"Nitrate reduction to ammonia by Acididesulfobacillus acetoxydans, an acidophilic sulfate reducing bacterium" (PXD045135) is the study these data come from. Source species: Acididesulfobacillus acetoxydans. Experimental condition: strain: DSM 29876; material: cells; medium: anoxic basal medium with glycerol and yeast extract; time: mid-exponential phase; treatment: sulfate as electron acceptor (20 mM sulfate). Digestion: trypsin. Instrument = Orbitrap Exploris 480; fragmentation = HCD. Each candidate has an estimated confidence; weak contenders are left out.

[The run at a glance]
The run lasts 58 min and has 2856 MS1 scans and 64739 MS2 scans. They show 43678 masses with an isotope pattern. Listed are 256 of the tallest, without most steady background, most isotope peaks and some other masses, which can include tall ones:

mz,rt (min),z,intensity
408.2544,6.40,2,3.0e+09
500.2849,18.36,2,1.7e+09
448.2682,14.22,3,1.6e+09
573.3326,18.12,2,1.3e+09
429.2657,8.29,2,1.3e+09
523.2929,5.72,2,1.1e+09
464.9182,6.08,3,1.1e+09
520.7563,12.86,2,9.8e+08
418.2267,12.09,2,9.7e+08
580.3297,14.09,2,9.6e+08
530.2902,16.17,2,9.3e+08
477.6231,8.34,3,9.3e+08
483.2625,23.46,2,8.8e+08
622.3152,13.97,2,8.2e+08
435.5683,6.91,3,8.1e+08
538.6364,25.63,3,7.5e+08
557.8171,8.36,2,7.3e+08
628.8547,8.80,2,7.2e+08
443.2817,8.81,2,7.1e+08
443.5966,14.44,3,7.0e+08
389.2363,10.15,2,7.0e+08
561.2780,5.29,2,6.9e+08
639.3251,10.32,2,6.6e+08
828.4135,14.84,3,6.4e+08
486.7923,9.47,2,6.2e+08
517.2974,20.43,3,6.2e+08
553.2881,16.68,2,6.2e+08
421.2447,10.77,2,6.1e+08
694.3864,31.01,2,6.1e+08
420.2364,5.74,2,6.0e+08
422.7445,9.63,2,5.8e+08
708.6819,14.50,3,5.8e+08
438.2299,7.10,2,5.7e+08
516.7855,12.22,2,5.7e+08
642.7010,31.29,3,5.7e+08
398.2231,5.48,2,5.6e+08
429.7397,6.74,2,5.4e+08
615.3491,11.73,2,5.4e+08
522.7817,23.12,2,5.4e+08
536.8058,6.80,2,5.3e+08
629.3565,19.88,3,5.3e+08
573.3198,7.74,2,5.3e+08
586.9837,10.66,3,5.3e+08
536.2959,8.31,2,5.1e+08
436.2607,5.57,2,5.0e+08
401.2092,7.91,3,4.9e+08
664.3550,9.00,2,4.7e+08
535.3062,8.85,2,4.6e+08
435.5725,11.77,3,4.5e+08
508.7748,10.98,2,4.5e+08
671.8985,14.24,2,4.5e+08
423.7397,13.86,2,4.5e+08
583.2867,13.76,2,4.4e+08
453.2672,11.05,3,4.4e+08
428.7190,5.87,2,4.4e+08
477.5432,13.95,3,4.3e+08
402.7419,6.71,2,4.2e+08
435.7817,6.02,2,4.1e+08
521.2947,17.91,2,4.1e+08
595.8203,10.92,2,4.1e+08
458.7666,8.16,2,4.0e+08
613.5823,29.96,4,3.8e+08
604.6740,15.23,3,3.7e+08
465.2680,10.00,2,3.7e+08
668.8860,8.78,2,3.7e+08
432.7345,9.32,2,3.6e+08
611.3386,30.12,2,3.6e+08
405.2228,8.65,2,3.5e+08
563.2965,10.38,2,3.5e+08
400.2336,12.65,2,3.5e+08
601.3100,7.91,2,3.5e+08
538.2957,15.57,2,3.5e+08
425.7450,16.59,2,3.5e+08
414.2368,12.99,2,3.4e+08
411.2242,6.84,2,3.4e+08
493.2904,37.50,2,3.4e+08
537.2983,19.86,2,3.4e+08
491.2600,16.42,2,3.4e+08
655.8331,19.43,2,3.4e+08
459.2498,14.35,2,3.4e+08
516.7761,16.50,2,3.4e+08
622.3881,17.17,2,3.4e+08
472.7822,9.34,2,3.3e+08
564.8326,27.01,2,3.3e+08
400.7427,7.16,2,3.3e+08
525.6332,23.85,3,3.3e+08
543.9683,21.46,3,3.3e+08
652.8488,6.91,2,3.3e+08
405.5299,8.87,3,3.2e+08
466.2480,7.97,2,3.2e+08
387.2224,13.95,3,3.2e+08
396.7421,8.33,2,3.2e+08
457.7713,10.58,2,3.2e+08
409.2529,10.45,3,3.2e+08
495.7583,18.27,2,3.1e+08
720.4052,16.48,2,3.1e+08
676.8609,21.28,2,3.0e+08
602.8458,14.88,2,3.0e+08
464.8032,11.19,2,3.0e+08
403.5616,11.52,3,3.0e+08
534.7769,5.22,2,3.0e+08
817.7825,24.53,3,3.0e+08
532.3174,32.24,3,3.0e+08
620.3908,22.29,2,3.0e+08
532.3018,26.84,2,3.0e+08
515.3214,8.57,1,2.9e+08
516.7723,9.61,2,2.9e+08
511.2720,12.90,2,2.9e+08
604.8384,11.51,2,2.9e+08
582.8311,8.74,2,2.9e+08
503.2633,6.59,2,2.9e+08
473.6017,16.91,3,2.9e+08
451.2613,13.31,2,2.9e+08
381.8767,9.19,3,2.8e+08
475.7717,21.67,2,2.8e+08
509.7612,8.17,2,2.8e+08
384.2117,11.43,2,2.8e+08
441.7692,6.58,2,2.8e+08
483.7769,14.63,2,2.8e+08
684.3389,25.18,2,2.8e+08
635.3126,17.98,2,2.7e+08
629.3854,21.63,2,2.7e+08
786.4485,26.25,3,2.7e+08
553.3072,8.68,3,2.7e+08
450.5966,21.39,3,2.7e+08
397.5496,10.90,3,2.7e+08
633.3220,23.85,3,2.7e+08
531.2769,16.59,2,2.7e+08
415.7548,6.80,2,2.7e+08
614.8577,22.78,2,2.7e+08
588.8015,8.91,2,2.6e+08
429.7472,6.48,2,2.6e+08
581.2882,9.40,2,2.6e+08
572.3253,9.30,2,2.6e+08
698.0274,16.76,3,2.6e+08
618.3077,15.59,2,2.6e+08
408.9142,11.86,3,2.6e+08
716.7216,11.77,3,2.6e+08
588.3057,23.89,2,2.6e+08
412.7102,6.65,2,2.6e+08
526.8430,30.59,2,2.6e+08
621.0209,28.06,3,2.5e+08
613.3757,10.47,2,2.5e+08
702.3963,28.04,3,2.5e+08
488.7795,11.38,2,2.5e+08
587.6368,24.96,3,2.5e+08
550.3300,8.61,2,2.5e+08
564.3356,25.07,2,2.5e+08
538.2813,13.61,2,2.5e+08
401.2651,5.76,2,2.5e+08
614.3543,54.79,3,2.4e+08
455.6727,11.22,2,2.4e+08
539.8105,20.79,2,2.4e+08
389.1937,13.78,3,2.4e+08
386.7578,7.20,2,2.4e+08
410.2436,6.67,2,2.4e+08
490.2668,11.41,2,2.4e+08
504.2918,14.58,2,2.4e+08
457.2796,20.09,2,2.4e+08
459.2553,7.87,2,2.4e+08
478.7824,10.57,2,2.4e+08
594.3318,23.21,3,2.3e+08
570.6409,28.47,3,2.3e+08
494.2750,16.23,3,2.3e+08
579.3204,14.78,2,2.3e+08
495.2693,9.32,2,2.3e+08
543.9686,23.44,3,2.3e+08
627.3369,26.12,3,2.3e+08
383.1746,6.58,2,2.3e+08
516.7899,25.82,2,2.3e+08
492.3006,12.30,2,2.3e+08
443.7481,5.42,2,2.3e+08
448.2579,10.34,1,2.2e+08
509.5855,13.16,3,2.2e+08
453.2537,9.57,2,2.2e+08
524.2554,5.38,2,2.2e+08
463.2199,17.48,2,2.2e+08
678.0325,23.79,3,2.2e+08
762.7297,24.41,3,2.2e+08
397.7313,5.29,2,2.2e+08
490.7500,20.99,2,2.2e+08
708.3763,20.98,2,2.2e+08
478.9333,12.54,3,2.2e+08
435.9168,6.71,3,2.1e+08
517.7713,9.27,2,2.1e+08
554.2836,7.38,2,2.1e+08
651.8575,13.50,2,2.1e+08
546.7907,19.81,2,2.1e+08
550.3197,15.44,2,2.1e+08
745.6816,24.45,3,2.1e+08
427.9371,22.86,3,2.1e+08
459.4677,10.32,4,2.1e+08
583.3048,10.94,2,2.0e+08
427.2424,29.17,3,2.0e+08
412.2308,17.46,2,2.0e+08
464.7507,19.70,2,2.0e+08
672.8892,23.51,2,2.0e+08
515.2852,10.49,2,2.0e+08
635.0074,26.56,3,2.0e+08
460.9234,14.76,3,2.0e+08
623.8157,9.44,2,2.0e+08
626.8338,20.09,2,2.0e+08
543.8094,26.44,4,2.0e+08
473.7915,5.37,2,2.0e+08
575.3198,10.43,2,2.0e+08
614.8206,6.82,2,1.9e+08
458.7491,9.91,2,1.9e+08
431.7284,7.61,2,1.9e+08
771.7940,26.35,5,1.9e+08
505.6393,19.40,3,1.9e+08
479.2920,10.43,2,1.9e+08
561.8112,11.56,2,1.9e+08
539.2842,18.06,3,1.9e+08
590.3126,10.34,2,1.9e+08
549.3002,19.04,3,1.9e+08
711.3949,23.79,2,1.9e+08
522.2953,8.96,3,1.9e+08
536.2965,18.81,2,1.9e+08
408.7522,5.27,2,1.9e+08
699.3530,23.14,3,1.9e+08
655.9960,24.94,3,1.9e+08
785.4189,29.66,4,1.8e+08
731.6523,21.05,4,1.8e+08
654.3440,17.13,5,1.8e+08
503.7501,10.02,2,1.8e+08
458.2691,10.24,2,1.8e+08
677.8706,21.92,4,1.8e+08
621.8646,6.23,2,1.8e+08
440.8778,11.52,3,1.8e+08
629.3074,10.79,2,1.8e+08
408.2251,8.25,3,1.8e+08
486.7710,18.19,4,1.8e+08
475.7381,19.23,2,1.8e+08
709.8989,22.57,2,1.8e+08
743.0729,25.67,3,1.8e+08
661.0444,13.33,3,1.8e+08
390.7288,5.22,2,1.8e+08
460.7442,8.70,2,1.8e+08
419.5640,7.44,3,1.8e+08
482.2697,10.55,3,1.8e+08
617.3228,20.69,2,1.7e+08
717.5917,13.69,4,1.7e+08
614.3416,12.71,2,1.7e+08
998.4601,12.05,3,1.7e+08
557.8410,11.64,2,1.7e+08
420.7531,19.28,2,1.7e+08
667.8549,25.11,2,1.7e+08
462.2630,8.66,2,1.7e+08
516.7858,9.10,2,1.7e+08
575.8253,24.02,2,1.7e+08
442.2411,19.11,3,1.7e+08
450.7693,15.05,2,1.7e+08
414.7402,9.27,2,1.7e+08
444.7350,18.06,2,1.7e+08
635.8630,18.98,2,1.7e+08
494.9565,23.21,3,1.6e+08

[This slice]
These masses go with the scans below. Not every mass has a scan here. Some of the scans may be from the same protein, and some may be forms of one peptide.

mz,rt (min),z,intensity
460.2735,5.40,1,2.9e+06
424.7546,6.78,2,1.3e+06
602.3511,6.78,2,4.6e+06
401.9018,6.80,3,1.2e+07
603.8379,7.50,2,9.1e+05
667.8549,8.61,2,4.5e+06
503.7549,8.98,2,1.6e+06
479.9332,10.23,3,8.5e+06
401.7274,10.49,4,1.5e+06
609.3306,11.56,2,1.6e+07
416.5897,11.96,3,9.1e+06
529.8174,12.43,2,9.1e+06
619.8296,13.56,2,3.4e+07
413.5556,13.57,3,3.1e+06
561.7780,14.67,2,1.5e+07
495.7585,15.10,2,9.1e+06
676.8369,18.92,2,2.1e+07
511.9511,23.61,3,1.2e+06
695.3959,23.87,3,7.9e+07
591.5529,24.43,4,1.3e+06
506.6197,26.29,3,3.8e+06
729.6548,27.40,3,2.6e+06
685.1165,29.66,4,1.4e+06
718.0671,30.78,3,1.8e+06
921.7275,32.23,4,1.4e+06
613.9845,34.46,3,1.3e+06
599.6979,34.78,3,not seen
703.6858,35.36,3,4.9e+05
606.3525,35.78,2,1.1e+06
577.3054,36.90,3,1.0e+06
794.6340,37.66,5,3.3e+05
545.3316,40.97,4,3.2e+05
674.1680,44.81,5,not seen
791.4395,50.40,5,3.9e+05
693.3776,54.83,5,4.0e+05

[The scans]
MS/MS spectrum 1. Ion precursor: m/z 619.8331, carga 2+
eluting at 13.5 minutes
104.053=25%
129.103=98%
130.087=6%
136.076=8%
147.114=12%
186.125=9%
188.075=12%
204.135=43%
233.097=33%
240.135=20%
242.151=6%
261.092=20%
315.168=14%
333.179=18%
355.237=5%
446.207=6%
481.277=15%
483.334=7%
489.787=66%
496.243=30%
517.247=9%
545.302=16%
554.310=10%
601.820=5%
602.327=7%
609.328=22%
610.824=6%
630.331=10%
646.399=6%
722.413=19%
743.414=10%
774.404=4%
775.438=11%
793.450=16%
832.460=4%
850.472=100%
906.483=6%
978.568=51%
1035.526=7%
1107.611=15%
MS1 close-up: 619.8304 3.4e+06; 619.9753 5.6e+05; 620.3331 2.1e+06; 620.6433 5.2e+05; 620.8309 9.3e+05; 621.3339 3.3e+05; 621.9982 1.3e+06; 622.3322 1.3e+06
Explained peaks:
147.114 y(1) +K
204.135 y(2) +G
333.179 y(3) +E
496.243 y(4) +Y
609.328 y(5) +L
722.413 y(6) +L
793.450 y(7) +A
850.472 y(8) +G
978.568 y(9) +K
489.787 y(9)²⁺
1107.611 y(10) +E
554.310 y(10)²⁺
261.092 b(2) +ME
446.207 b(4) +KG
517.247 b(5) +A
630.331 b(6) +L
743.414 b(7) +L
906.483 b(8) +Y
1035.526 b(9) +E
129.103 y(1)-H2O
130.087 y(1)-NH3
186.125 y(2)-H2O
315.168 y(3)-H2O
775.438 y(7)-H2O
832.460 y(8)-H2O
481.277 y(9)-NH3²⁺
545.302 y(10)-H2O²⁺
233.097 a(2)
610.824 precursor-H2O²⁺
242.151 internal GAL
355.237 internal GALL
104.053 Imm-M
136.076 Imm-Y
Proposed sequence: MEKGALLYEGK
Confidence: 99%
Lower-ranked matches: none close

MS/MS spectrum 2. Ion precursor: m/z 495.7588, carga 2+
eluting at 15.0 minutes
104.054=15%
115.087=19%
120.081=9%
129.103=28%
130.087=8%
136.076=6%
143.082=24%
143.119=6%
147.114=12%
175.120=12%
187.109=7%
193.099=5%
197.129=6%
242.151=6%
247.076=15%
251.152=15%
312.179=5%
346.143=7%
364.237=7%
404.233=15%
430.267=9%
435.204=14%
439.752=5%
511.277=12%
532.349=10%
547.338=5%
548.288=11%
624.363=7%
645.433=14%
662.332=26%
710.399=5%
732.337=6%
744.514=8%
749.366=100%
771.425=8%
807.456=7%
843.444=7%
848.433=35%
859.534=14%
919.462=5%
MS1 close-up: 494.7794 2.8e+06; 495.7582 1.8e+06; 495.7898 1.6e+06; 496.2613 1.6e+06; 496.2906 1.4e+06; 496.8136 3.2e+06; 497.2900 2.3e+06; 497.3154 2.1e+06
Explained peaks:
175.120 y(1) +R
435.204 y(3) +ME
548.288 y(4) +L
662.332 y(5) +N
749.366 y(6) +S
848.433 y(7) +V
919.462 y(8) +A
143.082 b(2) +AA
242.151 b(3) +V
732.337 y(6)-NH3
115.087 a(2)
187.109 internal VS
104.054 Imm-M
Proposed sequence: AAVSNLMER
Confidence: 99%
Lower-ranked matches: none close
Probably co-isolated: MDVLKVSAK [z=2] - y(1) 147.114, b(2) 247.076, b(3) 346.143, y(5) 532.349, y(6) 645.433, y(8) 859.534

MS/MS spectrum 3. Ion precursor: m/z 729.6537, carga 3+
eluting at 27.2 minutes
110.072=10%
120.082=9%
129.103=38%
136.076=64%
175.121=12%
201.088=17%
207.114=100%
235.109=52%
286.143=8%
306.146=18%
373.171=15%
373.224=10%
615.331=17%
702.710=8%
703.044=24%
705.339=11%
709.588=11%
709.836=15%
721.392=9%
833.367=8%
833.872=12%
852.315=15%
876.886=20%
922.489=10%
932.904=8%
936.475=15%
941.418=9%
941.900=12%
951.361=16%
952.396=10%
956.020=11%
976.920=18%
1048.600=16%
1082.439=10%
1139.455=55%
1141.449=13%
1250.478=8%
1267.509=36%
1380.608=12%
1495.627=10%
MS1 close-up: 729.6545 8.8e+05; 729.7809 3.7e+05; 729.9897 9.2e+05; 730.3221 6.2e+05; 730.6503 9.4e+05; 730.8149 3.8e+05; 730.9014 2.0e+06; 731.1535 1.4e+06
Explained peaks: no ion series assigned
Proposed sequence: no reliable match

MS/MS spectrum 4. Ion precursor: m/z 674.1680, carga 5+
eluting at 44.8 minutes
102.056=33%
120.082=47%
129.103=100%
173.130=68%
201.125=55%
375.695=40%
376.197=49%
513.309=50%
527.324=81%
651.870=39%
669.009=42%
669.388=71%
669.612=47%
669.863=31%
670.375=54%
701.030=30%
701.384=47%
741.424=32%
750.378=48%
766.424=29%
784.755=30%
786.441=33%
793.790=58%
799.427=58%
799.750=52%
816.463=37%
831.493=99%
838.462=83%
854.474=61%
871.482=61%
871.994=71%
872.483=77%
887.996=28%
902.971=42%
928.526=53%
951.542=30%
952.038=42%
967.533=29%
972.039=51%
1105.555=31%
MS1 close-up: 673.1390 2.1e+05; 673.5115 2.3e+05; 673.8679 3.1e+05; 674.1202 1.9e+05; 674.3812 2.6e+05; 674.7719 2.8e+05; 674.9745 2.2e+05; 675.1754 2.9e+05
Explained peaks: no ion series assigned
Proposed sequence: none found

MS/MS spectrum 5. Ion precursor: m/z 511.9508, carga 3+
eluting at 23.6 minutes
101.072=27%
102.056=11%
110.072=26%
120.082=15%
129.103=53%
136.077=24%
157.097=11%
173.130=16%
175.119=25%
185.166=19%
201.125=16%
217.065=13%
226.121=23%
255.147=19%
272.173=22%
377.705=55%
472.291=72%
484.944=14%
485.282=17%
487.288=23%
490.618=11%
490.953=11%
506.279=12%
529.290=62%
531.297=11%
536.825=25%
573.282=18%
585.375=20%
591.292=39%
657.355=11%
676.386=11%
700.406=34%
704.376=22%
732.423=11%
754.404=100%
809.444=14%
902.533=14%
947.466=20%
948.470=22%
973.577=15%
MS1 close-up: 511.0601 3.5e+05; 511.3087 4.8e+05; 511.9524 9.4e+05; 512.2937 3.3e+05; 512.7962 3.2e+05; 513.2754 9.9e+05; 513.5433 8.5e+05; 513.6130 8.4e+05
Explained peaks:
732.423 y(6)
902.533 y(8) +GL
973.577 y(9) +A
487.288 y(9)²⁺
536.825 y(10)²⁺ +V
129.103 y(1)-H2O
585.375 y(5)-H2O
490.618 precursor-CH4SO³⁺
506.279 precursor-NH3³⁺
101.072 Imm-Q
102.056 Imm-E
490.953 precursor-CH4SO³⁺ iso1
Proposed sequence: M[Oxidation]NSIVAGLEKIQSK
Confidence: 90%
Lower-ranked matches: none close
Probably co-isolated: RPSYSLQDITVPR [z=3] - y(1) 175.119, y(2) 272.173, y(4) 472.291, b(5) 591.292, b(6) 704.376, b(8) 947.466

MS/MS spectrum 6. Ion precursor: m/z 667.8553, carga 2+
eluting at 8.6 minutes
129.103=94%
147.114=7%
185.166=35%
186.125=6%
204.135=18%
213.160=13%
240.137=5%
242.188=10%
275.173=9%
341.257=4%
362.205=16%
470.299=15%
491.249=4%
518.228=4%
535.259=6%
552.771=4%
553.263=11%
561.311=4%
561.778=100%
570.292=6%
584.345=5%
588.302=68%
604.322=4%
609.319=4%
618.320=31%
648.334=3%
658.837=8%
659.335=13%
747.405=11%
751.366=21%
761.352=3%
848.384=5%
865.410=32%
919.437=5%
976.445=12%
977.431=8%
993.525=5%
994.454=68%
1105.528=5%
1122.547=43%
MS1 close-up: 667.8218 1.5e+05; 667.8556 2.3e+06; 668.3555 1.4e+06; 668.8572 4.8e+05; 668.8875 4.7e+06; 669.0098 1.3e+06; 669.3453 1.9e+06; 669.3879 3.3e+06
Explained peaks:
147.114 y(1) +K
204.135 y(2) +G
275.173 y(3) +A
362.205 y(4) +S
491.249 y(5) +E
588.302 y(6) +P
751.366 y(7) +Y
865.410 y(8) +N
994.454 y(9) +E
1122.547 y(10) +K
561.778 y(10)²⁺
618.320 y(11)²⁺ +L
213.160 b(2) +VL
341.257 b(3) +K
470.299 b(4) +E
584.345 b(5) +N
747.405 b(6) +Y
129.103 y(1)-H2O
186.125 y(2)-H2O
570.292 y(6)-H2O
848.384 y(8)-NH3
976.445 y(9)-H2O
977.431 y(9)-NH3
1105.528 y(10)-NH3
552.771 y(10)-H2O²⁺
553.263 y(10)-NH3²⁺
609.319 y(11)-H2O²⁺
185.166 a(2)
659.335 precursor-NH3²⁺
242.188 internal LK
Proposed sequence: VLKENYPESAGK
Confidence: 99%
Lower-ranked matches: none close

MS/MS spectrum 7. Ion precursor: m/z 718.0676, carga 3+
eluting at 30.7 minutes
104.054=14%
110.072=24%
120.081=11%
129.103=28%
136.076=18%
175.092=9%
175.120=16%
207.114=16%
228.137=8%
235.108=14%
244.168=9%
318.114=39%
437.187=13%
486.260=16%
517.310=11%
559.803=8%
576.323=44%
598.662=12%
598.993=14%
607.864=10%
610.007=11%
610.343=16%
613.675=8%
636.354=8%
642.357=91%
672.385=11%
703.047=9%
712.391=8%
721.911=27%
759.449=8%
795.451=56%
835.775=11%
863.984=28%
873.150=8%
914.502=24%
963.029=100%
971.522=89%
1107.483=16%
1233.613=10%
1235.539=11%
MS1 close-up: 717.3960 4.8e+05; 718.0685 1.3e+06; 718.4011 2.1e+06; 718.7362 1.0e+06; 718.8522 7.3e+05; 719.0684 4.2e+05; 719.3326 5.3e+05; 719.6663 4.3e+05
Explained peaks:
175.120 y(1) +R
607.864 y(10)²⁺
672.385 y(11)²⁺ +E
721.911 y(12)²⁺ +V
795.451 y(13)²⁺ +F
863.984 y(14)²⁺ +H
914.502 y(15)²⁺ +T
963.029 y(16)²⁺ +P
642.357 y(16)³⁺
228.137 b(3) +AGV
971.522 y(8)-NH3
486.260 y(8)-NH3²⁺
712.391 precursor-NH3³⁺
104.054 Imm-M
110.072 Imm-H
120.081 Imm-F
Proposed sequence: AGVPTHFVELLGERQMLVR
Confidence: 90%
Lower-ranked matches: none close

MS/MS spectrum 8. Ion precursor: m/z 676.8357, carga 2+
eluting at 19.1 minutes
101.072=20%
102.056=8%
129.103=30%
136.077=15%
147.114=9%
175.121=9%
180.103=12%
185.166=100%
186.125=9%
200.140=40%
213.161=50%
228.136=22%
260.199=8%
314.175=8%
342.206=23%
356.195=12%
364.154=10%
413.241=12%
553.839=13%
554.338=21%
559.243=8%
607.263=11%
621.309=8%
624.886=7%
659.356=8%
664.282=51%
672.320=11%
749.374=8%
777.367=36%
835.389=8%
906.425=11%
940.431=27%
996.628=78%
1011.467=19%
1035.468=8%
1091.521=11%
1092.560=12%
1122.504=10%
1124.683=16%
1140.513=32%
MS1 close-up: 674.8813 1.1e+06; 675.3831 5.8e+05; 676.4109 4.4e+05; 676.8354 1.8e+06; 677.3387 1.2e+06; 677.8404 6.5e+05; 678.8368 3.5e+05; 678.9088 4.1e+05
Explained peaks:
607.263 y(5)
664.282 y(6) +G
777.367 y(7) +L
940.431 y(8) +Y
1011.467 y(9) +A
1140.513 y(10) +E
213.161 b(2) +VI
342.206 b(3) +E
413.241 b(4) +A
1122.504 y(10)-H2O
185.166 a(2)
186.125 internal GK
314.175 internal IEA
364.154 internal EAY
102.056 Imm-E
136.077 Imm-Y
Proposed sequence: VIEAYLGKEDES
Confidence: 99%
Lower-ranked matches: none close

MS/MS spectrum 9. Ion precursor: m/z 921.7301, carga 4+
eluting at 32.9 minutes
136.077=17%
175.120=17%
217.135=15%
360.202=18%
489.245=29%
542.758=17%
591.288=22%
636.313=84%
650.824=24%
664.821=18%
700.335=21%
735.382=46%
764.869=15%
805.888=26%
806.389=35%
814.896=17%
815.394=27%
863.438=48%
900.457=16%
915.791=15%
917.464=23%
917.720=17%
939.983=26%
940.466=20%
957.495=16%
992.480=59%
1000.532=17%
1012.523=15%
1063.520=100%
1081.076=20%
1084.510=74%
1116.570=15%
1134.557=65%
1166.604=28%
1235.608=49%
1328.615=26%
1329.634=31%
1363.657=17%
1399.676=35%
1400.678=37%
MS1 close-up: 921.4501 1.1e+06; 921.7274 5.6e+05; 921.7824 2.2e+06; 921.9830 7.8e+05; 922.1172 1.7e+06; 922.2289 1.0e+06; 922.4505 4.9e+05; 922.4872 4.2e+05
Explained peaks:
175.120 y(1) +R
1012.523 y(18)²⁺
957.495 y(27)³⁺
1116.570 b(21)²⁺
917.464 precursor-NH3⁴⁺
917.720 precursor-NH3⁴⁺ iso1
Proposed sequence: LAEADWKATGNPVVAHEVTNKGEQDFSSLVTTLR
Confidence: 60%
Lower-ranked matches: none close
Probably co-isolated: LYALHEQNDPFAQTAAEQVFENAR [z=3] - y(3) 360.202, y(4) 489.245, y(5) 636.313, y(6) 735.382, y(7) 863.438, y(8) 992.480, y(9) 1063.520, b(9) 1084.510, y(10) 1134.557, y(11) 1235.608, y(12) 1363.657

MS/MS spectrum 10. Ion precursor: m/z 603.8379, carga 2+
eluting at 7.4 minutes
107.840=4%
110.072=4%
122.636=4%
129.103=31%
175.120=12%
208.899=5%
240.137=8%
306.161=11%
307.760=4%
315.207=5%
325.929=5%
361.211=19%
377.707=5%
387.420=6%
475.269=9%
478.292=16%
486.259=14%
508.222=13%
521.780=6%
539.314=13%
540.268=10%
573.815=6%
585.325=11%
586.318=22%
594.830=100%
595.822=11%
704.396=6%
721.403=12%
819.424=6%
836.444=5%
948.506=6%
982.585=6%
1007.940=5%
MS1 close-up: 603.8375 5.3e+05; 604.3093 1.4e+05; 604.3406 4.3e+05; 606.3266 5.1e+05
Explained peaks:
175.120 y(1) +R
478.292 y(3) +RF
361.211 y(5)²⁺ +KD
836.444 y(6) +D
475.269 y(7)²⁺ +L
539.314 y(8)²⁺ +K
486.259 b(4)
240.137 b(2)-H2O
594.830 precursor-H2O²⁺
Proposed sequence: EKLDKDRFR
Confidence: 99%
Lower-ranked matches: none close

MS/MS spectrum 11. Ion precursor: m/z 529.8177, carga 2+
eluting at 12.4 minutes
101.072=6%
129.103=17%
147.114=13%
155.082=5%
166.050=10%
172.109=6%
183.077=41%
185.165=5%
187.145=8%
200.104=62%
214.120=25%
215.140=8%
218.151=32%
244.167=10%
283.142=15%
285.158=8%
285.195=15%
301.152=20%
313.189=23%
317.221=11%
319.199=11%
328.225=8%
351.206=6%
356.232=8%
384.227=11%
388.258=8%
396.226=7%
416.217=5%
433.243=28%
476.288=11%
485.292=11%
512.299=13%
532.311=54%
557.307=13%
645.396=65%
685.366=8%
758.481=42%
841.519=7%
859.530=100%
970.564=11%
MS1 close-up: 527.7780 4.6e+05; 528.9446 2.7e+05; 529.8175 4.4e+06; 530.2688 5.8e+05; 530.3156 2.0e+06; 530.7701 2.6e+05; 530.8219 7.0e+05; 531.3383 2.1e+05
Explained peaks:
147.114 y(1) +K
218.151 y(2) +A
319.199 y(3) +T
433.243 y(4) +N
532.311 y(5) +V
645.396 y(6) +I
758.481 y(7) +L
859.530 y(8) +T
200.104 b(2) +AQ
301.152 b(3) +T
129.103 y(1)-H2O
416.217 y(4)-NH3
841.519 y(8)-H2O
970.564 y(9)-NH3
485.292 y(9)-H2O²⁺
183.077 b(2)-NH3
283.142 b(3)-H2O
396.226 b(4)-H2O
172.109 a(2)
187.145 internal TL-CO
214.120 internal VN
215.140 internal TL
328.225 internal TLI
101.072 Imm-Q
Proposed sequence: AQTLIVNTAK
Confidence: 99%
Lower-ranked matches: none close

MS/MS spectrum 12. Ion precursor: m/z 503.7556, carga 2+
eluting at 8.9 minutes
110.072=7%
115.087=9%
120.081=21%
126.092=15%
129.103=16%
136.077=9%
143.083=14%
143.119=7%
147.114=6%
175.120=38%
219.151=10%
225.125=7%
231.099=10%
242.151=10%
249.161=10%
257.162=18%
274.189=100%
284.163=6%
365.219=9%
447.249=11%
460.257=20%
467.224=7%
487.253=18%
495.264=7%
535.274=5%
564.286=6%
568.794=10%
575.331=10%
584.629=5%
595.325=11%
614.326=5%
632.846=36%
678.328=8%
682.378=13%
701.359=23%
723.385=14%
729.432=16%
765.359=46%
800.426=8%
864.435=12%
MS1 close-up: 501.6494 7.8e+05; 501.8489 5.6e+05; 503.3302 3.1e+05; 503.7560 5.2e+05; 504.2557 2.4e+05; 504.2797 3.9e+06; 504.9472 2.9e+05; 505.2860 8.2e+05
Compared with scan 2, this peptide measures about 15.99 Da heavier. The peaks in common include scan 2's b(2), b(3) and y(1). Moved by the same mass: that scan's y(4) to 564.286, y(5) to 678.328, y(6) to 765.359, y(7) to 864.435.
Explained peaks:
175.120 y(1) +R
564.286 y(4) +LM[Oxidation]E
678.328 y(5) +N
765.359 y(6) +S
864.435 y(7) +V
143.083 b(2) +AA
242.151 b(3) +V
614.326 y(5)-CH4SO
701.359 y(6)-CH4SO
800.426 y(7)-CH4SO
115.087 a(2)
Proposed sequence: AAVSNLM[Oxidation]ER
Confidence: 99%
Lower-ranked matches: none close

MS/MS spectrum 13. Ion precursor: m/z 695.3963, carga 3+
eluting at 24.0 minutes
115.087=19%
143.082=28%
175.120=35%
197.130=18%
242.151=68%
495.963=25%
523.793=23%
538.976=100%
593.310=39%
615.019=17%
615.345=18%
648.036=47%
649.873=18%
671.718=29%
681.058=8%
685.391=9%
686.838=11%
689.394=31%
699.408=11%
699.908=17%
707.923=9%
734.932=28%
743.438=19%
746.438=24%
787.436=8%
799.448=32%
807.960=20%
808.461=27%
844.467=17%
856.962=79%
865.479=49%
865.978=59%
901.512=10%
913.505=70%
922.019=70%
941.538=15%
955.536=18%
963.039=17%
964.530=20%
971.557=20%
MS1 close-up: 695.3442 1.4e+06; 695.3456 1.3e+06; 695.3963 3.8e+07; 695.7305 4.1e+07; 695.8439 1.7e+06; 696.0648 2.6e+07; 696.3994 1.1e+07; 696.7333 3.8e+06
Explained peaks:
175.120 y(1) +R
593.310 y(5)
523.793 y(9)²⁺
707.923 y(12)²⁺ +VIR
743.438 y(13)²⁺ +A
807.960 y(14)²⁺ +E
865.479 y(15)²⁺ +D
922.019 y(16)²⁺ +L
615.019 y(16)³⁺
971.557 y(17)²⁺ +V
648.036 y(17)³⁺
671.718 y(18)³⁺ +A
143.082 b(2) +AA
242.151 b(3) +V
746.438 b(14)²⁺
955.536 b(18)²⁺
649.873 y(11)-NH3²⁺
699.408 y(12)-NH3²⁺
734.932 y(13)-NH3²⁺
799.448 y(14)-NH3²⁺
856.962 y(15)-NH3²⁺
913.505 y(16)-NH3²⁺
963.039 y(17)-NH3²⁺
115.087 a(2)
689.394 precursor-H2O³⁺
699.908 y(12)-NH3²⁺ iso1
808.461 y(14)²⁺ iso1
865.978 y(15)²⁺ iso1
Proposed sequence: AAVLDEAVIRPLSRPYSAR
Confidence: 99%
Lower-ranked matches: none close

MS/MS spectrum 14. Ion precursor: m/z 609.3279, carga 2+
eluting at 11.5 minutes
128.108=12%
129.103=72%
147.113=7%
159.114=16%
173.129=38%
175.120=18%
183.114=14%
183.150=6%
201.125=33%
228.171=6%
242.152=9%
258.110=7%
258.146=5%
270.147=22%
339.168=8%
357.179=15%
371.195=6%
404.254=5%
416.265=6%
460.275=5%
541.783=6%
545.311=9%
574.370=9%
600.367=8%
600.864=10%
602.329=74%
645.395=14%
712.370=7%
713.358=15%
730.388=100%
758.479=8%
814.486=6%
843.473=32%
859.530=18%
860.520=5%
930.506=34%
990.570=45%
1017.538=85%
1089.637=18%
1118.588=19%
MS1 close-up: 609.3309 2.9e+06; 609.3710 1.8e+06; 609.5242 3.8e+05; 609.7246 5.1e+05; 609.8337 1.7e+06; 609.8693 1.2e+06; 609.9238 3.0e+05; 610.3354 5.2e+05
Explained peaks:
175.120 y(1) +R
416.265 y(3) +QI
545.311 y(4) +E
602.329 y(5) +G
730.388 y(6) +Q
843.473 y(7) +I
930.506 y(8) +S
1017.538 y(9) +S
1118.588 y(10) +T
201.125 b(2) +VT
713.358 y(6)-NH3
183.114 b(2)-H2O
270.147 b(3)-H2O
357.179 b(4)-H2O
173.129 a(2)
242.152 internal IQ
258.110 internal EQ
371.195 internal EQI
Proposed sequence: VTSSIQGEQIR
Confidence: 90%
Lower-ranked matches: none close
Probably co-isolated: KVMTIAGLKEK [z=2] - y(1) 147.113, b(2) 228.171, y(3) 404.254, y(6) 645.395, y(7) 758.479, b(8) 814.486, y(8) 859.530, y(9) 990.570, y(10) 1089.637

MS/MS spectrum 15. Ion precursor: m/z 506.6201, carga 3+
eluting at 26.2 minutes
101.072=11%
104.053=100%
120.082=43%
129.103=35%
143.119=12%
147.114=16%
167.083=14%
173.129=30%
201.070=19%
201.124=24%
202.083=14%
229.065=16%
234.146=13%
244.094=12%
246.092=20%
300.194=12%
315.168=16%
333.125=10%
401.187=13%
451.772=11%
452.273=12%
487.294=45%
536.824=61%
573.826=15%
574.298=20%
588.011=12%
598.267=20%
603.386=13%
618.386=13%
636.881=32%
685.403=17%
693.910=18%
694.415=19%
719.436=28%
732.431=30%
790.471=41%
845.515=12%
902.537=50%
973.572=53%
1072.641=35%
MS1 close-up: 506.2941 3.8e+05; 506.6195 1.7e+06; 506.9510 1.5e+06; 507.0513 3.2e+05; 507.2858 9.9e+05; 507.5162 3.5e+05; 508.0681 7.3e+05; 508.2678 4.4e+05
Relative to scan 5, the neutral mass is about 15.99 Da lighter. The peaks in common include scan 5's y(6), y(8), y(9), y(9)²⁺ and y(10)²⁺.
Explained peaks:
147.114 y(1) +K
234.146 y(2) +S
603.386 y(5) +KIQ
732.431 y(6) +E
845.515 y(7) +L
902.537 y(8) +G
451.772 y(8)²⁺
973.572 y(9) +A
487.294 y(9)²⁺
1072.641 y(10) +V
536.824 y(10)²⁺
636.881 y(12)²⁺ +SI
693.910 y(13)²⁺ +N
246.092 b(2) +MN
333.125 b(3) +S
129.103 y(1)-H2O
229.065 b(2)-NH3
173.129 internal SI-CO
201.124 internal SI
202.083 internal NS
300.194 internal SIV
315.168 internal NSI
101.072 Imm-Q
104.053 Imm-M
452.273 y(8)²⁺ iso1
694.415 y(13)²⁺ iso1
Proposed sequence: MNSIVAGLEKIQSK
Confidence: 99%
Lower-ranked matches: none close

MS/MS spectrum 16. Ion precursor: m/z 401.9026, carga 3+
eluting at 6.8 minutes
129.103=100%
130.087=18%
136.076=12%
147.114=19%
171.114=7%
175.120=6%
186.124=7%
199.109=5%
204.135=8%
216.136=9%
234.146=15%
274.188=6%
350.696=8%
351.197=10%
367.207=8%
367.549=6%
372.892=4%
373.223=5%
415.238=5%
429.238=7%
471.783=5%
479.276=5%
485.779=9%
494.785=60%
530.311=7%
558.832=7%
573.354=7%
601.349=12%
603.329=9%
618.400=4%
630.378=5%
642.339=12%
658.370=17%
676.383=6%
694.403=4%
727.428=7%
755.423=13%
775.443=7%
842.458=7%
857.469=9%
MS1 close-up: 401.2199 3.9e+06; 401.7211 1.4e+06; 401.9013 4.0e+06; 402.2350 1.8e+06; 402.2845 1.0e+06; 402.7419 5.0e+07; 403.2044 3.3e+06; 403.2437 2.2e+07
Explained peaks:
147.114 y(1) +K
234.146 y(2) +S
775.443 y(7)
494.785 y(9)²⁺ +GR
558.832 y(10)²⁺ +K
372.892 y(10)³⁺
216.136 b(2) +SK
694.403 b(7)
857.469 b(8) +Y
429.238 b(8)²⁺
485.779 b(9)²⁺ +L
129.103 y(1)-H2O
130.087 y(1)-NH3
199.109 b(2)-NH3
136.076 Imm-Y
373.223 y(10)³⁺ iso1
Proposed sequence: SKGRPPAYLSK
Confidence: 99%
Lower-ranked matches: none close

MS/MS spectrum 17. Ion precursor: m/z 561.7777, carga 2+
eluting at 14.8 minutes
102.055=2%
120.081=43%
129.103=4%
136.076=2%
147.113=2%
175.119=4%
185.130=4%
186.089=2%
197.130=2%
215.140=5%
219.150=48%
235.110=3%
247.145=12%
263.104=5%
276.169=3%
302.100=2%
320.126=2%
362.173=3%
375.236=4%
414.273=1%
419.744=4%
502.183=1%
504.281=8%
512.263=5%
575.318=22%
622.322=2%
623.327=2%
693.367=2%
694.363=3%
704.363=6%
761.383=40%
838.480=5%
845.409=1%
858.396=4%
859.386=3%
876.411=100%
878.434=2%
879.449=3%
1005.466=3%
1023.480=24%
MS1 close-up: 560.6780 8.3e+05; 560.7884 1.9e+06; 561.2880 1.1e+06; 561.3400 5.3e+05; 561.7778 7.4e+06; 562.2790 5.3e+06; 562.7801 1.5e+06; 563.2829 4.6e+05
Explained peaks:
175.119 y(1) +R
276.169 y(2) +T
375.236 y(3) +V
504.281 y(4) +E
575.318 y(5) +A
704.363 y(6) +E
761.383 y(7) +G
876.411 y(8) +D
1023.480 y(9) +F
247.145 b(2) +VF
362.173 b(3) +D
858.396 y(8)-H2O
859.386 y(8)-NH3
1005.466 y(9)-H2O
219.150 a(2)
235.110 internal FD-CO
263.104 internal FD
302.100 internal DGE
320.126 internal FDG
102.055 Imm-E
120.081 Imm-F
Proposed sequence: VFDGEAEVTR
Confidence: 99%
Lower-ranked matches: none close

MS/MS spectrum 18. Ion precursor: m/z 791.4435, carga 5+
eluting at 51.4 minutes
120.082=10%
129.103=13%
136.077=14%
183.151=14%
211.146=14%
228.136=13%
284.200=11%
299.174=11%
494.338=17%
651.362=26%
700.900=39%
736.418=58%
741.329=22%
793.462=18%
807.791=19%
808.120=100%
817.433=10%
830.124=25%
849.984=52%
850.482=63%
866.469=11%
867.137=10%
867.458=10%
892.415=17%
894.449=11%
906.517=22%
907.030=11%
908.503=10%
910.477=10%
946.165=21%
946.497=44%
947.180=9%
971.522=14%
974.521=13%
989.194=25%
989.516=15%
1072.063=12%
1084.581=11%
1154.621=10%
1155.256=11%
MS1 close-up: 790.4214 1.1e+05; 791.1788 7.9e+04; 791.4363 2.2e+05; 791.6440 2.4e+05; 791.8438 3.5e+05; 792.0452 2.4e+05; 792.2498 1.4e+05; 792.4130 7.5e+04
Explained peaks:
651.362 y(13)²⁺
700.900 y(14)²⁺ +V
736.418 y(15)²⁺ +A
849.984 y(17)²⁺ +NL
906.517 y(18)²⁺ +I
284.200 b(3) +IGL
494.338 b(5) +PL
129.103 y(1)-H2O
299.174 internal NAI
120.082 Imm-F
850.482 y(17)²⁺ iso1
Proposed sequence: IGLPLPITGSEATFGKDMQNAINLAVSQINAKGGVDGKK
Confidence: 60%
Lower-ranked matches: none close

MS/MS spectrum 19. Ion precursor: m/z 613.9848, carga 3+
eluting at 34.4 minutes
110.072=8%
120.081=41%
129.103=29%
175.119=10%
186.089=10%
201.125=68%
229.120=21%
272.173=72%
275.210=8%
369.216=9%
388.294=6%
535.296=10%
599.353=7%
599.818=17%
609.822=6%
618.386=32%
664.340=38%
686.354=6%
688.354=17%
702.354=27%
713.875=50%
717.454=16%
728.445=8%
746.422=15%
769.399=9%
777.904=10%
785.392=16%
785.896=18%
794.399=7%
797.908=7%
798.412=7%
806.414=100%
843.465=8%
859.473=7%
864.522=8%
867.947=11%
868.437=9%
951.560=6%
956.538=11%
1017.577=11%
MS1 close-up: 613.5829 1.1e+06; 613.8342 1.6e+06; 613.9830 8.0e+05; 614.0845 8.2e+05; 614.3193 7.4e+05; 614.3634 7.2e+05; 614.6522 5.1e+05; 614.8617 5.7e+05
Explained peaks:
175.119 y(1) +R
535.296 y(8)²⁺
599.818 y(9)²⁺ +E
664.340 y(10)²⁺ +E
713.875 y(11)²⁺ +V
777.904 y(12)²⁺ +Q
806.414 y(13)²⁺ +G
229.120 b(2) +DL
797.908 y(13)-NH3²⁺
201.125 a(2)
186.089 internal GQ
798.412 y(13)-NH3²⁺ iso1
Proposed sequence: DLGQVEEAYLEVYRR
Confidence: 99%
Lower-ranked matches: none close
Probably co-isolated: TPKLDELEHGPWPSFVTEIKK [z=4] - y(2) 275.210, y(3) 388.294, y(5) 618.386, y(6) 717.454, y(7) 864.522, y(8) 951.560

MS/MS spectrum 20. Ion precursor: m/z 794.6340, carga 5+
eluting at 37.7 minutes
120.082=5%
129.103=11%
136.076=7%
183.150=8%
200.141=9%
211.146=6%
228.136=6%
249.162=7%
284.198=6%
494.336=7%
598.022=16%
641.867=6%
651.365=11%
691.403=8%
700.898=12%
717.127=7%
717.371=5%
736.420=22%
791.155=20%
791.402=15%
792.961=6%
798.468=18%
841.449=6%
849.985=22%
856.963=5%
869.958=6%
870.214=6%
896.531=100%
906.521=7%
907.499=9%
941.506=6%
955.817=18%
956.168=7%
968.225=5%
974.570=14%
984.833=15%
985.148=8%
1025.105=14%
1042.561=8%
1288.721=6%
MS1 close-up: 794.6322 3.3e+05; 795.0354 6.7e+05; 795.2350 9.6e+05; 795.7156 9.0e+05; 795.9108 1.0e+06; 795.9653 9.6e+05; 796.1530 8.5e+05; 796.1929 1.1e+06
Explained peaks:
651.365 y(13)²⁺
700.898 y(14)²⁺ +V
736.420 y(15)²⁺ +A
792.961 y(16)²⁺ +L
849.985 y(17)²⁺ +N
906.521 y(18)²⁺ +I
284.198 b(3) +IGL
494.336 b(5) +PL
129.103 y(1)-H2O
120.082 Imm-F
Proposed sequence: IGLPLPITGSEATFGKDM[Oxidation]QNAINLAVSQINAKGGVDGKK
Confidence: 60%
Lower-ranked matches: none close

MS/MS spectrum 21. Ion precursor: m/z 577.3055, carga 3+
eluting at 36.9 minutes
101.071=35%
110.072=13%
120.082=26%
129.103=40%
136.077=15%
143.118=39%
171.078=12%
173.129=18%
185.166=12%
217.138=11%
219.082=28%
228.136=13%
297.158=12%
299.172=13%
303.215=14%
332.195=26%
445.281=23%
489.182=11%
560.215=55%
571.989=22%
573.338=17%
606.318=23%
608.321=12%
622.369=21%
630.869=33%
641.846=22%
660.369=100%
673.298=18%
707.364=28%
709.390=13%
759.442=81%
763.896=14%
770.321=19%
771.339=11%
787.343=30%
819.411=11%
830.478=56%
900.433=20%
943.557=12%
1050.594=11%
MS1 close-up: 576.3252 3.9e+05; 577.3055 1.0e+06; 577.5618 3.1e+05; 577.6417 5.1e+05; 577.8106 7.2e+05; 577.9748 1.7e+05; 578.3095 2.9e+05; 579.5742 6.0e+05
Explained peaks:
332.195 y(3) +NAK
445.281 y(4) +I
573.338 y(5) +Q
660.369 y(6) +S
759.442 y(7) +V
830.478 y(8) +A
943.557 y(9) +L
489.182 b(4)
560.215 b(5) +A
673.298 b(6) +I
787.343 b(7) +N
900.433 b(8) +L
129.103 y(1)-H2O
770.321 b(7)-NH3
219.082 a(2)
228.136 internal IN
299.172 internal NAI
101.071 Imm-Q
Proposed sequence: DMQNAINLAVSQINAK
Confidence: 99%
Lower-ranked matches: none close

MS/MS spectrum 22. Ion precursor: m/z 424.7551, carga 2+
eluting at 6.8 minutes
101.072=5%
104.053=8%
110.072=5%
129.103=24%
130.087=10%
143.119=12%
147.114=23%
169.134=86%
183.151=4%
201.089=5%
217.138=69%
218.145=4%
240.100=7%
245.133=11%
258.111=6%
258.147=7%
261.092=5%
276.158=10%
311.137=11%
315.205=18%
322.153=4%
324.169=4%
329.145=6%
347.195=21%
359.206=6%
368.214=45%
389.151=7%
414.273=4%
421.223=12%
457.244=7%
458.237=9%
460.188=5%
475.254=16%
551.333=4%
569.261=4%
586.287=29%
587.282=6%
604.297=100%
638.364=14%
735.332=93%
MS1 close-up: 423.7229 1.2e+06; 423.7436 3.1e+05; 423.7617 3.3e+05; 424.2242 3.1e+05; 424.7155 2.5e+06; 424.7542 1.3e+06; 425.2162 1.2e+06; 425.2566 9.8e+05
Explained peaks:
147.114 y(1) +K
315.205 y(3) +PA
414.273 y(4) +V
551.333 y(5) +H
638.364 y(6) +S
368.214 y(7)²⁺ +P
129.103 y(1)-H2O
130.087 y(1)-NH3
359.206 y(7)-H2O²⁺
183.151 a(2)
110.072 Imm-H
Proposed sequence: LPSHVPAK
Confidence: 99%
Lower-ranked matches: none close

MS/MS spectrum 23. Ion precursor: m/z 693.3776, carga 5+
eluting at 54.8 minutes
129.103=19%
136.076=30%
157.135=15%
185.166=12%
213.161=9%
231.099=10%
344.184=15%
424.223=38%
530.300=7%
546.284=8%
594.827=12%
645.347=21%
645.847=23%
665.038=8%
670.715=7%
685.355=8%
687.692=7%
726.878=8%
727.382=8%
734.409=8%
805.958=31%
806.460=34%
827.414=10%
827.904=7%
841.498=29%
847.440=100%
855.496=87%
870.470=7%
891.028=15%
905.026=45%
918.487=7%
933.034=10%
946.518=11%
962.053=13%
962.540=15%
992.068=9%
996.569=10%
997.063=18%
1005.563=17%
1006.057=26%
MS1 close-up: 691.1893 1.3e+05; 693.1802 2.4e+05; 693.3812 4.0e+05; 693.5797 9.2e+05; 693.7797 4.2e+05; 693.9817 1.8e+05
Explained peaks:
847.440 y(7)
424.223 y(7)²⁺
946.518 y(8) +V
530.300 y(9)²⁺ +L
594.827 y(10)²⁺ +E
645.347 y(11)²⁺ +T
726.878 y(12)²⁺ +Y
827.414 y(14)²⁺ +NS
870.470 b(8)
805.958 b(15)²⁺
855.496 b(16)²⁺ +V
905.026 b(17)²⁺ +V
962.053 b(18)²⁺ +N
1005.563 b(19)²⁺ +S
670.715 b(19)³⁺
996.569 b(19)-H2O²⁺
997.063 b(19)-NH3²⁺
157.135 a(2)
185.166 internal LV-CO
213.161 internal LV
231.099 internal TE
344.184 internal LTE
136.076 Imm-Y
645.847 y(11)²⁺ iso1
727.382 y(12)²⁺ iso1
806.460 b(15)²⁺ iso1
1006.057 b(19)²⁺ iso1
Proposed sequence: ALGLTEREIARPFVGVVNSYTELVPGHMHLR picked at isotope +1
Confidence: 45%
Lower-ranked matches: ALGLTEREIARPFVGVVN[Deamidated]SYTELVPGHMHLR 40%

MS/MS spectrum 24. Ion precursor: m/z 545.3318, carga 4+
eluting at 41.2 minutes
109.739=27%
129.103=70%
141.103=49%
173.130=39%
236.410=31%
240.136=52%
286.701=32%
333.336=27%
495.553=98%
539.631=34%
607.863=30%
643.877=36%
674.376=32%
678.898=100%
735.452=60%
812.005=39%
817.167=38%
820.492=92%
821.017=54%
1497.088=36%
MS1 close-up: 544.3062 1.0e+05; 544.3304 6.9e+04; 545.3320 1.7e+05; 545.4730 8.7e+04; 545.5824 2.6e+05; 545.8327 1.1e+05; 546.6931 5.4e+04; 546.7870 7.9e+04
Explained peaks:
607.863 y(10)²⁺
678.898 y(12)²⁺ +AA
735.452 y(13)²⁺ +L
820.492 y(15)²⁺ +GL
173.130 a(2)
240.136 internal PAA
Proposed sequence: LSPAAVGLLAAFGLDRVPVRR
Confidence: 60%
Lower-ranked matches: none close

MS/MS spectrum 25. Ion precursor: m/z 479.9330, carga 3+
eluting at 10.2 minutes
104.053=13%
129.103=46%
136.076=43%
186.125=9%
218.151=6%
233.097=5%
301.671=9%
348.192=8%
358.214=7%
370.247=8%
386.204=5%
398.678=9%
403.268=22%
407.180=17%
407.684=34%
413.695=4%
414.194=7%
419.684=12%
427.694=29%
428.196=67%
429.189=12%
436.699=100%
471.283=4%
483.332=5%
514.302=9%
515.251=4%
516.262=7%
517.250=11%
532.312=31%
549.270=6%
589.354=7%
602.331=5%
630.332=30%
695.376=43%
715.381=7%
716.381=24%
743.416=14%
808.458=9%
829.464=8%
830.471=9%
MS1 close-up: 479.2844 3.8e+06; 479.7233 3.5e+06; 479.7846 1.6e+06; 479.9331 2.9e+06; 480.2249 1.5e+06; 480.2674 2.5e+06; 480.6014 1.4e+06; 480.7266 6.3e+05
Relative to scan 1, this peptide measures about 199.13 Da heavier. The peaks in common include that scan's b(5), b(6) and b(7). Moved by the same mass, divided by the ion's charge: scan 1's y(2) to 403.268 (y(4) here), y(3) to 532.312 (y(5) here), y(4) to 695.376 (y(6) here), y(5) to 808.458 (y(7) here), y(9)²⁺ to 589.354 (y(11)²⁺ here).
Explained peaks:
218.151 y(2) +AK
403.268 y(4) +GK
532.312 y(5) +E
695.376 y(6) +Y
348.192 y(6)²⁺
808.458 y(7) +L
589.354 y(11)²⁺
517.250 b(5)
630.332 b(6) +L
743.416 b(7) +L
129.103 y(1)-H2O
514.302 y(5)-H2O
428.196 b(4)-H2O
233.097 a(2)
186.125 internal KG
370.247 internal KGAL
386.204 internal EKGA
104.053 Imm-M
136.076 Imm-Y
Proposed sequence: MEKGALLYEGKAK
Confidence: 99%
Lower-ranked matches: none close

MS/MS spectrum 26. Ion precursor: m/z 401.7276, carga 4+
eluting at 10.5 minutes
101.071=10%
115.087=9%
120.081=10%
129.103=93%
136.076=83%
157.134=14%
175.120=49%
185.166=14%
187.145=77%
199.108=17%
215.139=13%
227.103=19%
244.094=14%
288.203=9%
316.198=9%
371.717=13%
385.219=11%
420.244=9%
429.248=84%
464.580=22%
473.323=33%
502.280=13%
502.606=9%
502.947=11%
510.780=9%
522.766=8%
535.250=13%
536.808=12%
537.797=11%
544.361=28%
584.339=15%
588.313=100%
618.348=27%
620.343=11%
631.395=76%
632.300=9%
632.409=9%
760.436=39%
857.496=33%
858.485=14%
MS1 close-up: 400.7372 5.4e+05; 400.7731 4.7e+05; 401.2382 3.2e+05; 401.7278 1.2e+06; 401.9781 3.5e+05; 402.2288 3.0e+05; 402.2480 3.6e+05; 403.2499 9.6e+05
Against scan 6, this peptide measures about 269.19 Da heavier. Shared peaks include scan 6's b(5). Moved by the same mass: scan 6's y(2) to 473.323 (y(4) here), y(3) to 544.361 (y(5) here), y(4) to 631.395 (y(6) here), y(5) to 760.436 (y(7) here), y(6) to 857.496 (y(8) here).
Explained peaks:
175.120 y(1) +R
288.203 y(2) +I
473.323 y(4) +GK
544.361 y(5) +A
631.395 y(6) +S
316.198 y(6)²⁺
760.436 y(7) +E
857.496 y(8) +P
429.248 y(8)²⁺
510.780 y(9)²⁺ +Y
464.580 y(12)³⁺ +KEN
502.280 y(13)³⁺ +L
584.339 b(5)
371.717 y(7)-H2O²⁺
420.244 y(8)-H2O²⁺
185.166 a(2)
199.108 internal PE-CO
227.103 internal PE
244.094 internal EN
535.250 internal KENY
136.076 Imm-Y
Proposed sequence: VLKENYPESAGKIR
Confidence: 99%
Lower-ranked matches: none close

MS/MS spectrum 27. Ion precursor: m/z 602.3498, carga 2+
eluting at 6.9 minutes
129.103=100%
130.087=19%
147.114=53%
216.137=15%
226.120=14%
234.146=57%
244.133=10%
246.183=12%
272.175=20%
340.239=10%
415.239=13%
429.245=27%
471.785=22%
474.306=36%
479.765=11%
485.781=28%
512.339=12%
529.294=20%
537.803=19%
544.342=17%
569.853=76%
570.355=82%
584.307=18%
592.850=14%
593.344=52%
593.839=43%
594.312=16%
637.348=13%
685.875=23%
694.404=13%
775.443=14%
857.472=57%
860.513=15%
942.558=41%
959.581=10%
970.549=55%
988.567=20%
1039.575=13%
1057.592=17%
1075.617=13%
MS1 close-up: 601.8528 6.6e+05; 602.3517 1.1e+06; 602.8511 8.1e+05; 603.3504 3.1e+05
Same neutral mass as scan 16, at another charge and at about the same time. Shared peaks include that scan's b(2), b(7), b(8), b(8)²⁺, b(9)²⁺, y(1), y(2) and y(7).
Explained peaks:
147.114 y(1) +K
234.146 y(2) +S
775.443 y(7)
988.567 y(9) +GR
216.137 b(2) +SK
694.404 b(7)
857.472 b(8) +Y
429.245 b(8)²⁺
970.549 b(9) +L
485.781 b(9)²⁺
1057.592 b(10) +S
529.294 b(10)²⁺
129.103 y(1)-H2O
130.087 y(1)-NH3
1039.575 b(10)-H2O
942.558 a(9)
593.344 precursor-H2O²⁺
593.839 precursor-NH3²⁺
Proposed sequence: SKGRPPAYLSK
Confidence: 99%
Lower-ranked matches: none close

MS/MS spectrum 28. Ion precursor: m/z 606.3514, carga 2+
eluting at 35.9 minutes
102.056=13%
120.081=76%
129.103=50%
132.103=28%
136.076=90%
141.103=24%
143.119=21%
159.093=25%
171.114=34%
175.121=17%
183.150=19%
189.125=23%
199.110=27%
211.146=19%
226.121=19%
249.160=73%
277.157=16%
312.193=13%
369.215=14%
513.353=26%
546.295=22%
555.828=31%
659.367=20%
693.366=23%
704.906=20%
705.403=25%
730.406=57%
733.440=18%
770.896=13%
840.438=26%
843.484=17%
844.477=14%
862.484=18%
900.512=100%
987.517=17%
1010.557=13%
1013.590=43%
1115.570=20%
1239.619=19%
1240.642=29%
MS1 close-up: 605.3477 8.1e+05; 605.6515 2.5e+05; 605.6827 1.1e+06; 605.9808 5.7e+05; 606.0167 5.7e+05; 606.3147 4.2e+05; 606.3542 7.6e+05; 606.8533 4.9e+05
Explained peaks:
175.121 y(1) +R
659.367 y(5)
730.406 y(6) +A
843.484 y(7) +I
900.512 y(8) +G
1013.590 y(9) +L
555.828 y(10)²⁺ +P
199.110 b(2) +TP
312.193 b(3) +L
369.215 b(4) +G
171.114 a(2)
159.093 Imm-W
Proposed sequence: TPLGIALNWAR
Confidence: 99%
Lower-ranked matches: none close

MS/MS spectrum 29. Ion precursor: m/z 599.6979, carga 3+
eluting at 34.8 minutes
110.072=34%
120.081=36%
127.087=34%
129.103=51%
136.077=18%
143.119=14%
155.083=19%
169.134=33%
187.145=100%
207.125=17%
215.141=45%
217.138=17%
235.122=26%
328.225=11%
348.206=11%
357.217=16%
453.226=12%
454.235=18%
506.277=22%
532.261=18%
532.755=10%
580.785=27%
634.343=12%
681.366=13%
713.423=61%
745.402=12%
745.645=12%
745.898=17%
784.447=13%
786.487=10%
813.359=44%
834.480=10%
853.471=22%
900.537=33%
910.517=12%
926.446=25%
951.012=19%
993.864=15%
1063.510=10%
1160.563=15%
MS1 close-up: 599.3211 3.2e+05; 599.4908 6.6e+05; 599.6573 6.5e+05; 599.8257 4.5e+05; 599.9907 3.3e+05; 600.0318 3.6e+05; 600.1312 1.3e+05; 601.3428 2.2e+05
Explained peaks:
713.423 y(7)
357.217 y(7)²⁺
784.447 y(8) +A
786.487 b(8)
900.537 b(9) +N
129.103 y(1)-H2O
348.206 y(7)-H2O²⁺
120.081 Imm-F
Proposed sequence: GGLKILFGNLAPEGAVIK
Confidence: 60%
Lower-ranked matches: none close

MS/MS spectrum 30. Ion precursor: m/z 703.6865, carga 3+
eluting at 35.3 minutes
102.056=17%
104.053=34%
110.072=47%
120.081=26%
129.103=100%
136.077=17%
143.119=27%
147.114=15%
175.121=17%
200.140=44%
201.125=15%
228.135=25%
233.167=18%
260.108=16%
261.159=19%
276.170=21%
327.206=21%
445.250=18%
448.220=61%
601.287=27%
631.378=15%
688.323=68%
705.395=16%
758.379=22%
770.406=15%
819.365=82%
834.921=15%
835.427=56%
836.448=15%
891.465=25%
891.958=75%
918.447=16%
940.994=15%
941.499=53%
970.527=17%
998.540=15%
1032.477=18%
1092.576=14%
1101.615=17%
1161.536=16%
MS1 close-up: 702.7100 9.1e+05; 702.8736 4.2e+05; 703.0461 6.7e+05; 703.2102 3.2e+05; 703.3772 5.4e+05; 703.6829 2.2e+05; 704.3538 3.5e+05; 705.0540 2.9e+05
Explained peaks:
175.121 y(1) +R
276.170 y(2) +T
601.287 y(5) +GMH
688.323 y(6) +S
819.365 y(7) +M
918.447 y(8) +V
1032.477 y(9) +N
1161.536 y(10) +E
261.159 b(2) +LF
835.427 b(7)
233.167 a(2)
445.250 internal MTVL
102.056 Imm-E
104.053 Imm-M
110.072 Imm-H
120.081 Imm-F
Proposed sequence: LFKDMTVLENVMSGMHTR
Confidence: 99%
Lower-ranked matches: none close

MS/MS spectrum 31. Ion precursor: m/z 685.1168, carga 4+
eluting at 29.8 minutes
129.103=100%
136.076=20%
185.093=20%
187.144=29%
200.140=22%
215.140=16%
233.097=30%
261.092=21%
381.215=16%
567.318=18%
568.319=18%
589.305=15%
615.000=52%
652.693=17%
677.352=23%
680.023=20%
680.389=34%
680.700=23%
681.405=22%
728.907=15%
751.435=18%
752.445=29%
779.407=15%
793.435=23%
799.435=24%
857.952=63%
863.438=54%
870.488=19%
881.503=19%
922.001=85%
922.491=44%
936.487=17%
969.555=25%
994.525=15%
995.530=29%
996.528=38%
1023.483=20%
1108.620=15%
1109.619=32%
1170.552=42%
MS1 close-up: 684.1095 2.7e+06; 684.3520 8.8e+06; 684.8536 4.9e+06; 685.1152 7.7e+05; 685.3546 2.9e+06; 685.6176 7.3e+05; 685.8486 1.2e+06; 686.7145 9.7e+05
Explained peaks:
863.438 y(7)
567.318 b(5)
870.488 b(8) +FVG
969.555 b(9) +V
799.435 y(7)-CH4SO
215.140 a(2)
136.076 Imm-Y
Proposed sequence: EIARPFVGVVNSYTELVPGHM[Oxidation]HLR
Confidence: 60%
Lower-ranked matches: none close

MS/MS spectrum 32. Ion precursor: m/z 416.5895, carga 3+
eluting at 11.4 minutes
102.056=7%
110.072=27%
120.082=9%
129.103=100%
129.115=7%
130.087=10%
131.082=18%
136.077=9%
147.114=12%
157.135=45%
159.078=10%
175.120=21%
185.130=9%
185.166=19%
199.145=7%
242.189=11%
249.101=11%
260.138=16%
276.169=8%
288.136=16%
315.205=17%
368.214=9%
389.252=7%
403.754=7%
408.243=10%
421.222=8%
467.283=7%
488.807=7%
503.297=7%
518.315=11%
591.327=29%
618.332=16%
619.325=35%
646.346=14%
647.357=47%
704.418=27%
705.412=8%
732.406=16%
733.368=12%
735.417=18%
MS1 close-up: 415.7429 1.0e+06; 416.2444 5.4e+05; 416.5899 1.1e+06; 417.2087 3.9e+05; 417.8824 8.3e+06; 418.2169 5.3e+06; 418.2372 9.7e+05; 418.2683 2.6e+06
Relative to scan 22, this peptide measures about 399.25 Da heavier. Shared peaks include scan 22's y(1), y(3) and y(7)²⁺.
Explained peaks:
147.114 y(1) +K
315.205 y(3) +PA
276.169 y(5)²⁺ +HV
735.417 y(7) +PS
368.214 y(7)²⁺
488.807 y(9)²⁺ +KL
159.078 b(2) +SA
467.283 b(9)²⁺
129.103 y(1)-H2O
130.087 y(1)-NH3
131.082 a(2)
421.222 internal PSHV
110.072 Imm-H
Proposed sequence: SALKLPSHVPAK
Confidence: 99%
Lower-ranked matches: none close

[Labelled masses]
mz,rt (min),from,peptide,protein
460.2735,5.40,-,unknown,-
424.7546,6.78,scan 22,LPSHVPAK,"CRISPR-associated protein Cas10/Cmr2, subtype III-B (A0A8S0XCT3)"
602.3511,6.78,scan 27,SKGRPPAYLSK,"CRISPR-associated protein Cas10/Cmr2, subtype III-B (A0A8S0XCT3)"
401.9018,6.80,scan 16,SKGRPPAYLSK,"CRISPR-associated protein Cas10/Cmr2, subtype III-B (A0A8S0XCT3)"
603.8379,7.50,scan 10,EKLDKDRFR,purC
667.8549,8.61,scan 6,VLKENYPESAGK,Protein-tyrosine-phosphatase (A0A8S0WE07)
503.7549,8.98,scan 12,AAVSNLM[Oxidation]ER,gpsA
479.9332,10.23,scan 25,MEKGALLYEGKAK,purC
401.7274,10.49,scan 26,VLKENYPESAGKIR,Protein-tyrosine-phosphatase (A0A8S0WE07)
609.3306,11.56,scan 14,VTSSIQGEQIR,Nucleotide-binding protein DEACI_0378 (A0A8S0VY17)
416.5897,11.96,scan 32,SALKLPSHVPAK,"CRISPR-associated protein Cas10/Cmr2, subtype III-B (A0A8S0XCT3)"
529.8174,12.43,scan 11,AQTLIVNTAK,gpsA
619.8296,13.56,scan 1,MEKGALLYEGK,purC
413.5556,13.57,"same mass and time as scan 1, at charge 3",MEKGALLYEGK,purC
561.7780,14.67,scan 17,VFDGEAEVTR,ilvD
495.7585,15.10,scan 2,AAVSNLMER,gpsA
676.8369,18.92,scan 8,VIEAYLGKEDES,ABC transporter (A0A8S0WN26)
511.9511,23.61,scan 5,M[Oxidation]NSIVAGLEKIQSK,mqnE
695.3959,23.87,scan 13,AAVLDEAVIRPLSRPYSAR,ilvD
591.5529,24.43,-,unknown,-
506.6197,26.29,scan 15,MNSIVAGLEKIQSK,mqnE
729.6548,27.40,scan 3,unknown,-
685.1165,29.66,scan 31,EIARPFVGVVNSYTELVPGHM[Oxidation]HLR (uncertain),"ilvD, if the peptide is right"
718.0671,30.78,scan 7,AGVPTHFVELLGERQMLVR,purC
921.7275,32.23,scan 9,LAEADWKATGNPVVAHEVTNKGEQDFSSLVTTLR (uncertain),"Leu/Ile/Val-binding protein family signature (A0A8S0XWE0), if the peptide is right"
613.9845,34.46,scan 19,DLGQVEEAYLEVYRR,purC
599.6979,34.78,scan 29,GGLKILFGNLAPEGAVIK (uncertain),"ilvD, if the peptide is right"
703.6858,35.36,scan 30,LFKDMTVLENVMSGMHTR,ABC transporter (A0A8S0WN26)
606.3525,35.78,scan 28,TPLGIALNWAR,"CRISPR-associated protein Cas10/Cmr2, subtype III-B (A0A8S0XCT3)"
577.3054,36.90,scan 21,DMQNAINLAVSQINAK,Leu/Ile/Val-binding protein family signature (A0A8S0XWE0)
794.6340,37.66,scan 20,IGLPLPITGSEATFGKDM[Oxidation]QNAINLAVSQINAKGGVDGKK (uncertain),"Leu/Ile/Val-binding protein family signature (A0A8S0XWE0), if the peptide is right"
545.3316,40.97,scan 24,LSPAAVGLLAAFGLDRVPVRR (uncertain),"Molybdopterin molybdenumtransferase (A0A8S0X148), if the peptide is right"
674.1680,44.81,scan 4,unknown,-
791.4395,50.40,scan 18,IGLPLPITGSEATFGKDMQNAINLAVSQINAKGGVDGKK (uncertain),"Leu/Ile/Val-binding protein family signature (A0A8S0XWE0), if the peptide is right"
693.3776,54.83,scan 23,ALGLTEREIARPFVGVVNSYTELVPGHMHLR picked at isotope +1 (uncertain),ilvD

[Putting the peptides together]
- Scans 1, 7, 10, 19 and 25: 5 peptides of Phosphoribosylaminoimidazole-succinocarboxamide synthase (purC, A0A8S0W7N9). These scans cover residues 1-13, 64-82, 207-215 and 217-231 of its 238 residues.
- Scans 2, 11 and 12: 2 peptides of Glycerol-3-phosphate dehydrogenase [NAD(P)+] (gpsA, A0A8S0XC51). These scans cover residues 95-104 and 313-321 of its 343 residues.
- Scans 6 and 26: 2 peptides of Protein-tyrosine-phosphatase (DEACI_0369, A0A8S0WE07). These scans cover residues 88-101 of its 150 residues.
- Scans 8 and 30: 2 peptides of ABC transporter (DEACI_1617, A0A8S0WN26). These scans cover residues 89-106 and 245-256 of its 256 residues.
- Scans 13, 17 and 23: 3 peptides of Dihydroxy-acid dehydratase (ilvD, A0A8S0VX72). These scans cover residues 32-62, 363-381 and 416-425 of its 567 residues. Scans 29 and 31 may belong here too.
- Scans 16, 22, 27, 28 and 32: 4 peptides of CRISPR-associated protein Cas10/Cmr2, subtype III-B (DEACI_0433, A0A8S0XCT3). These scans cover residues 177-199 and 425-435 of its 592 residues.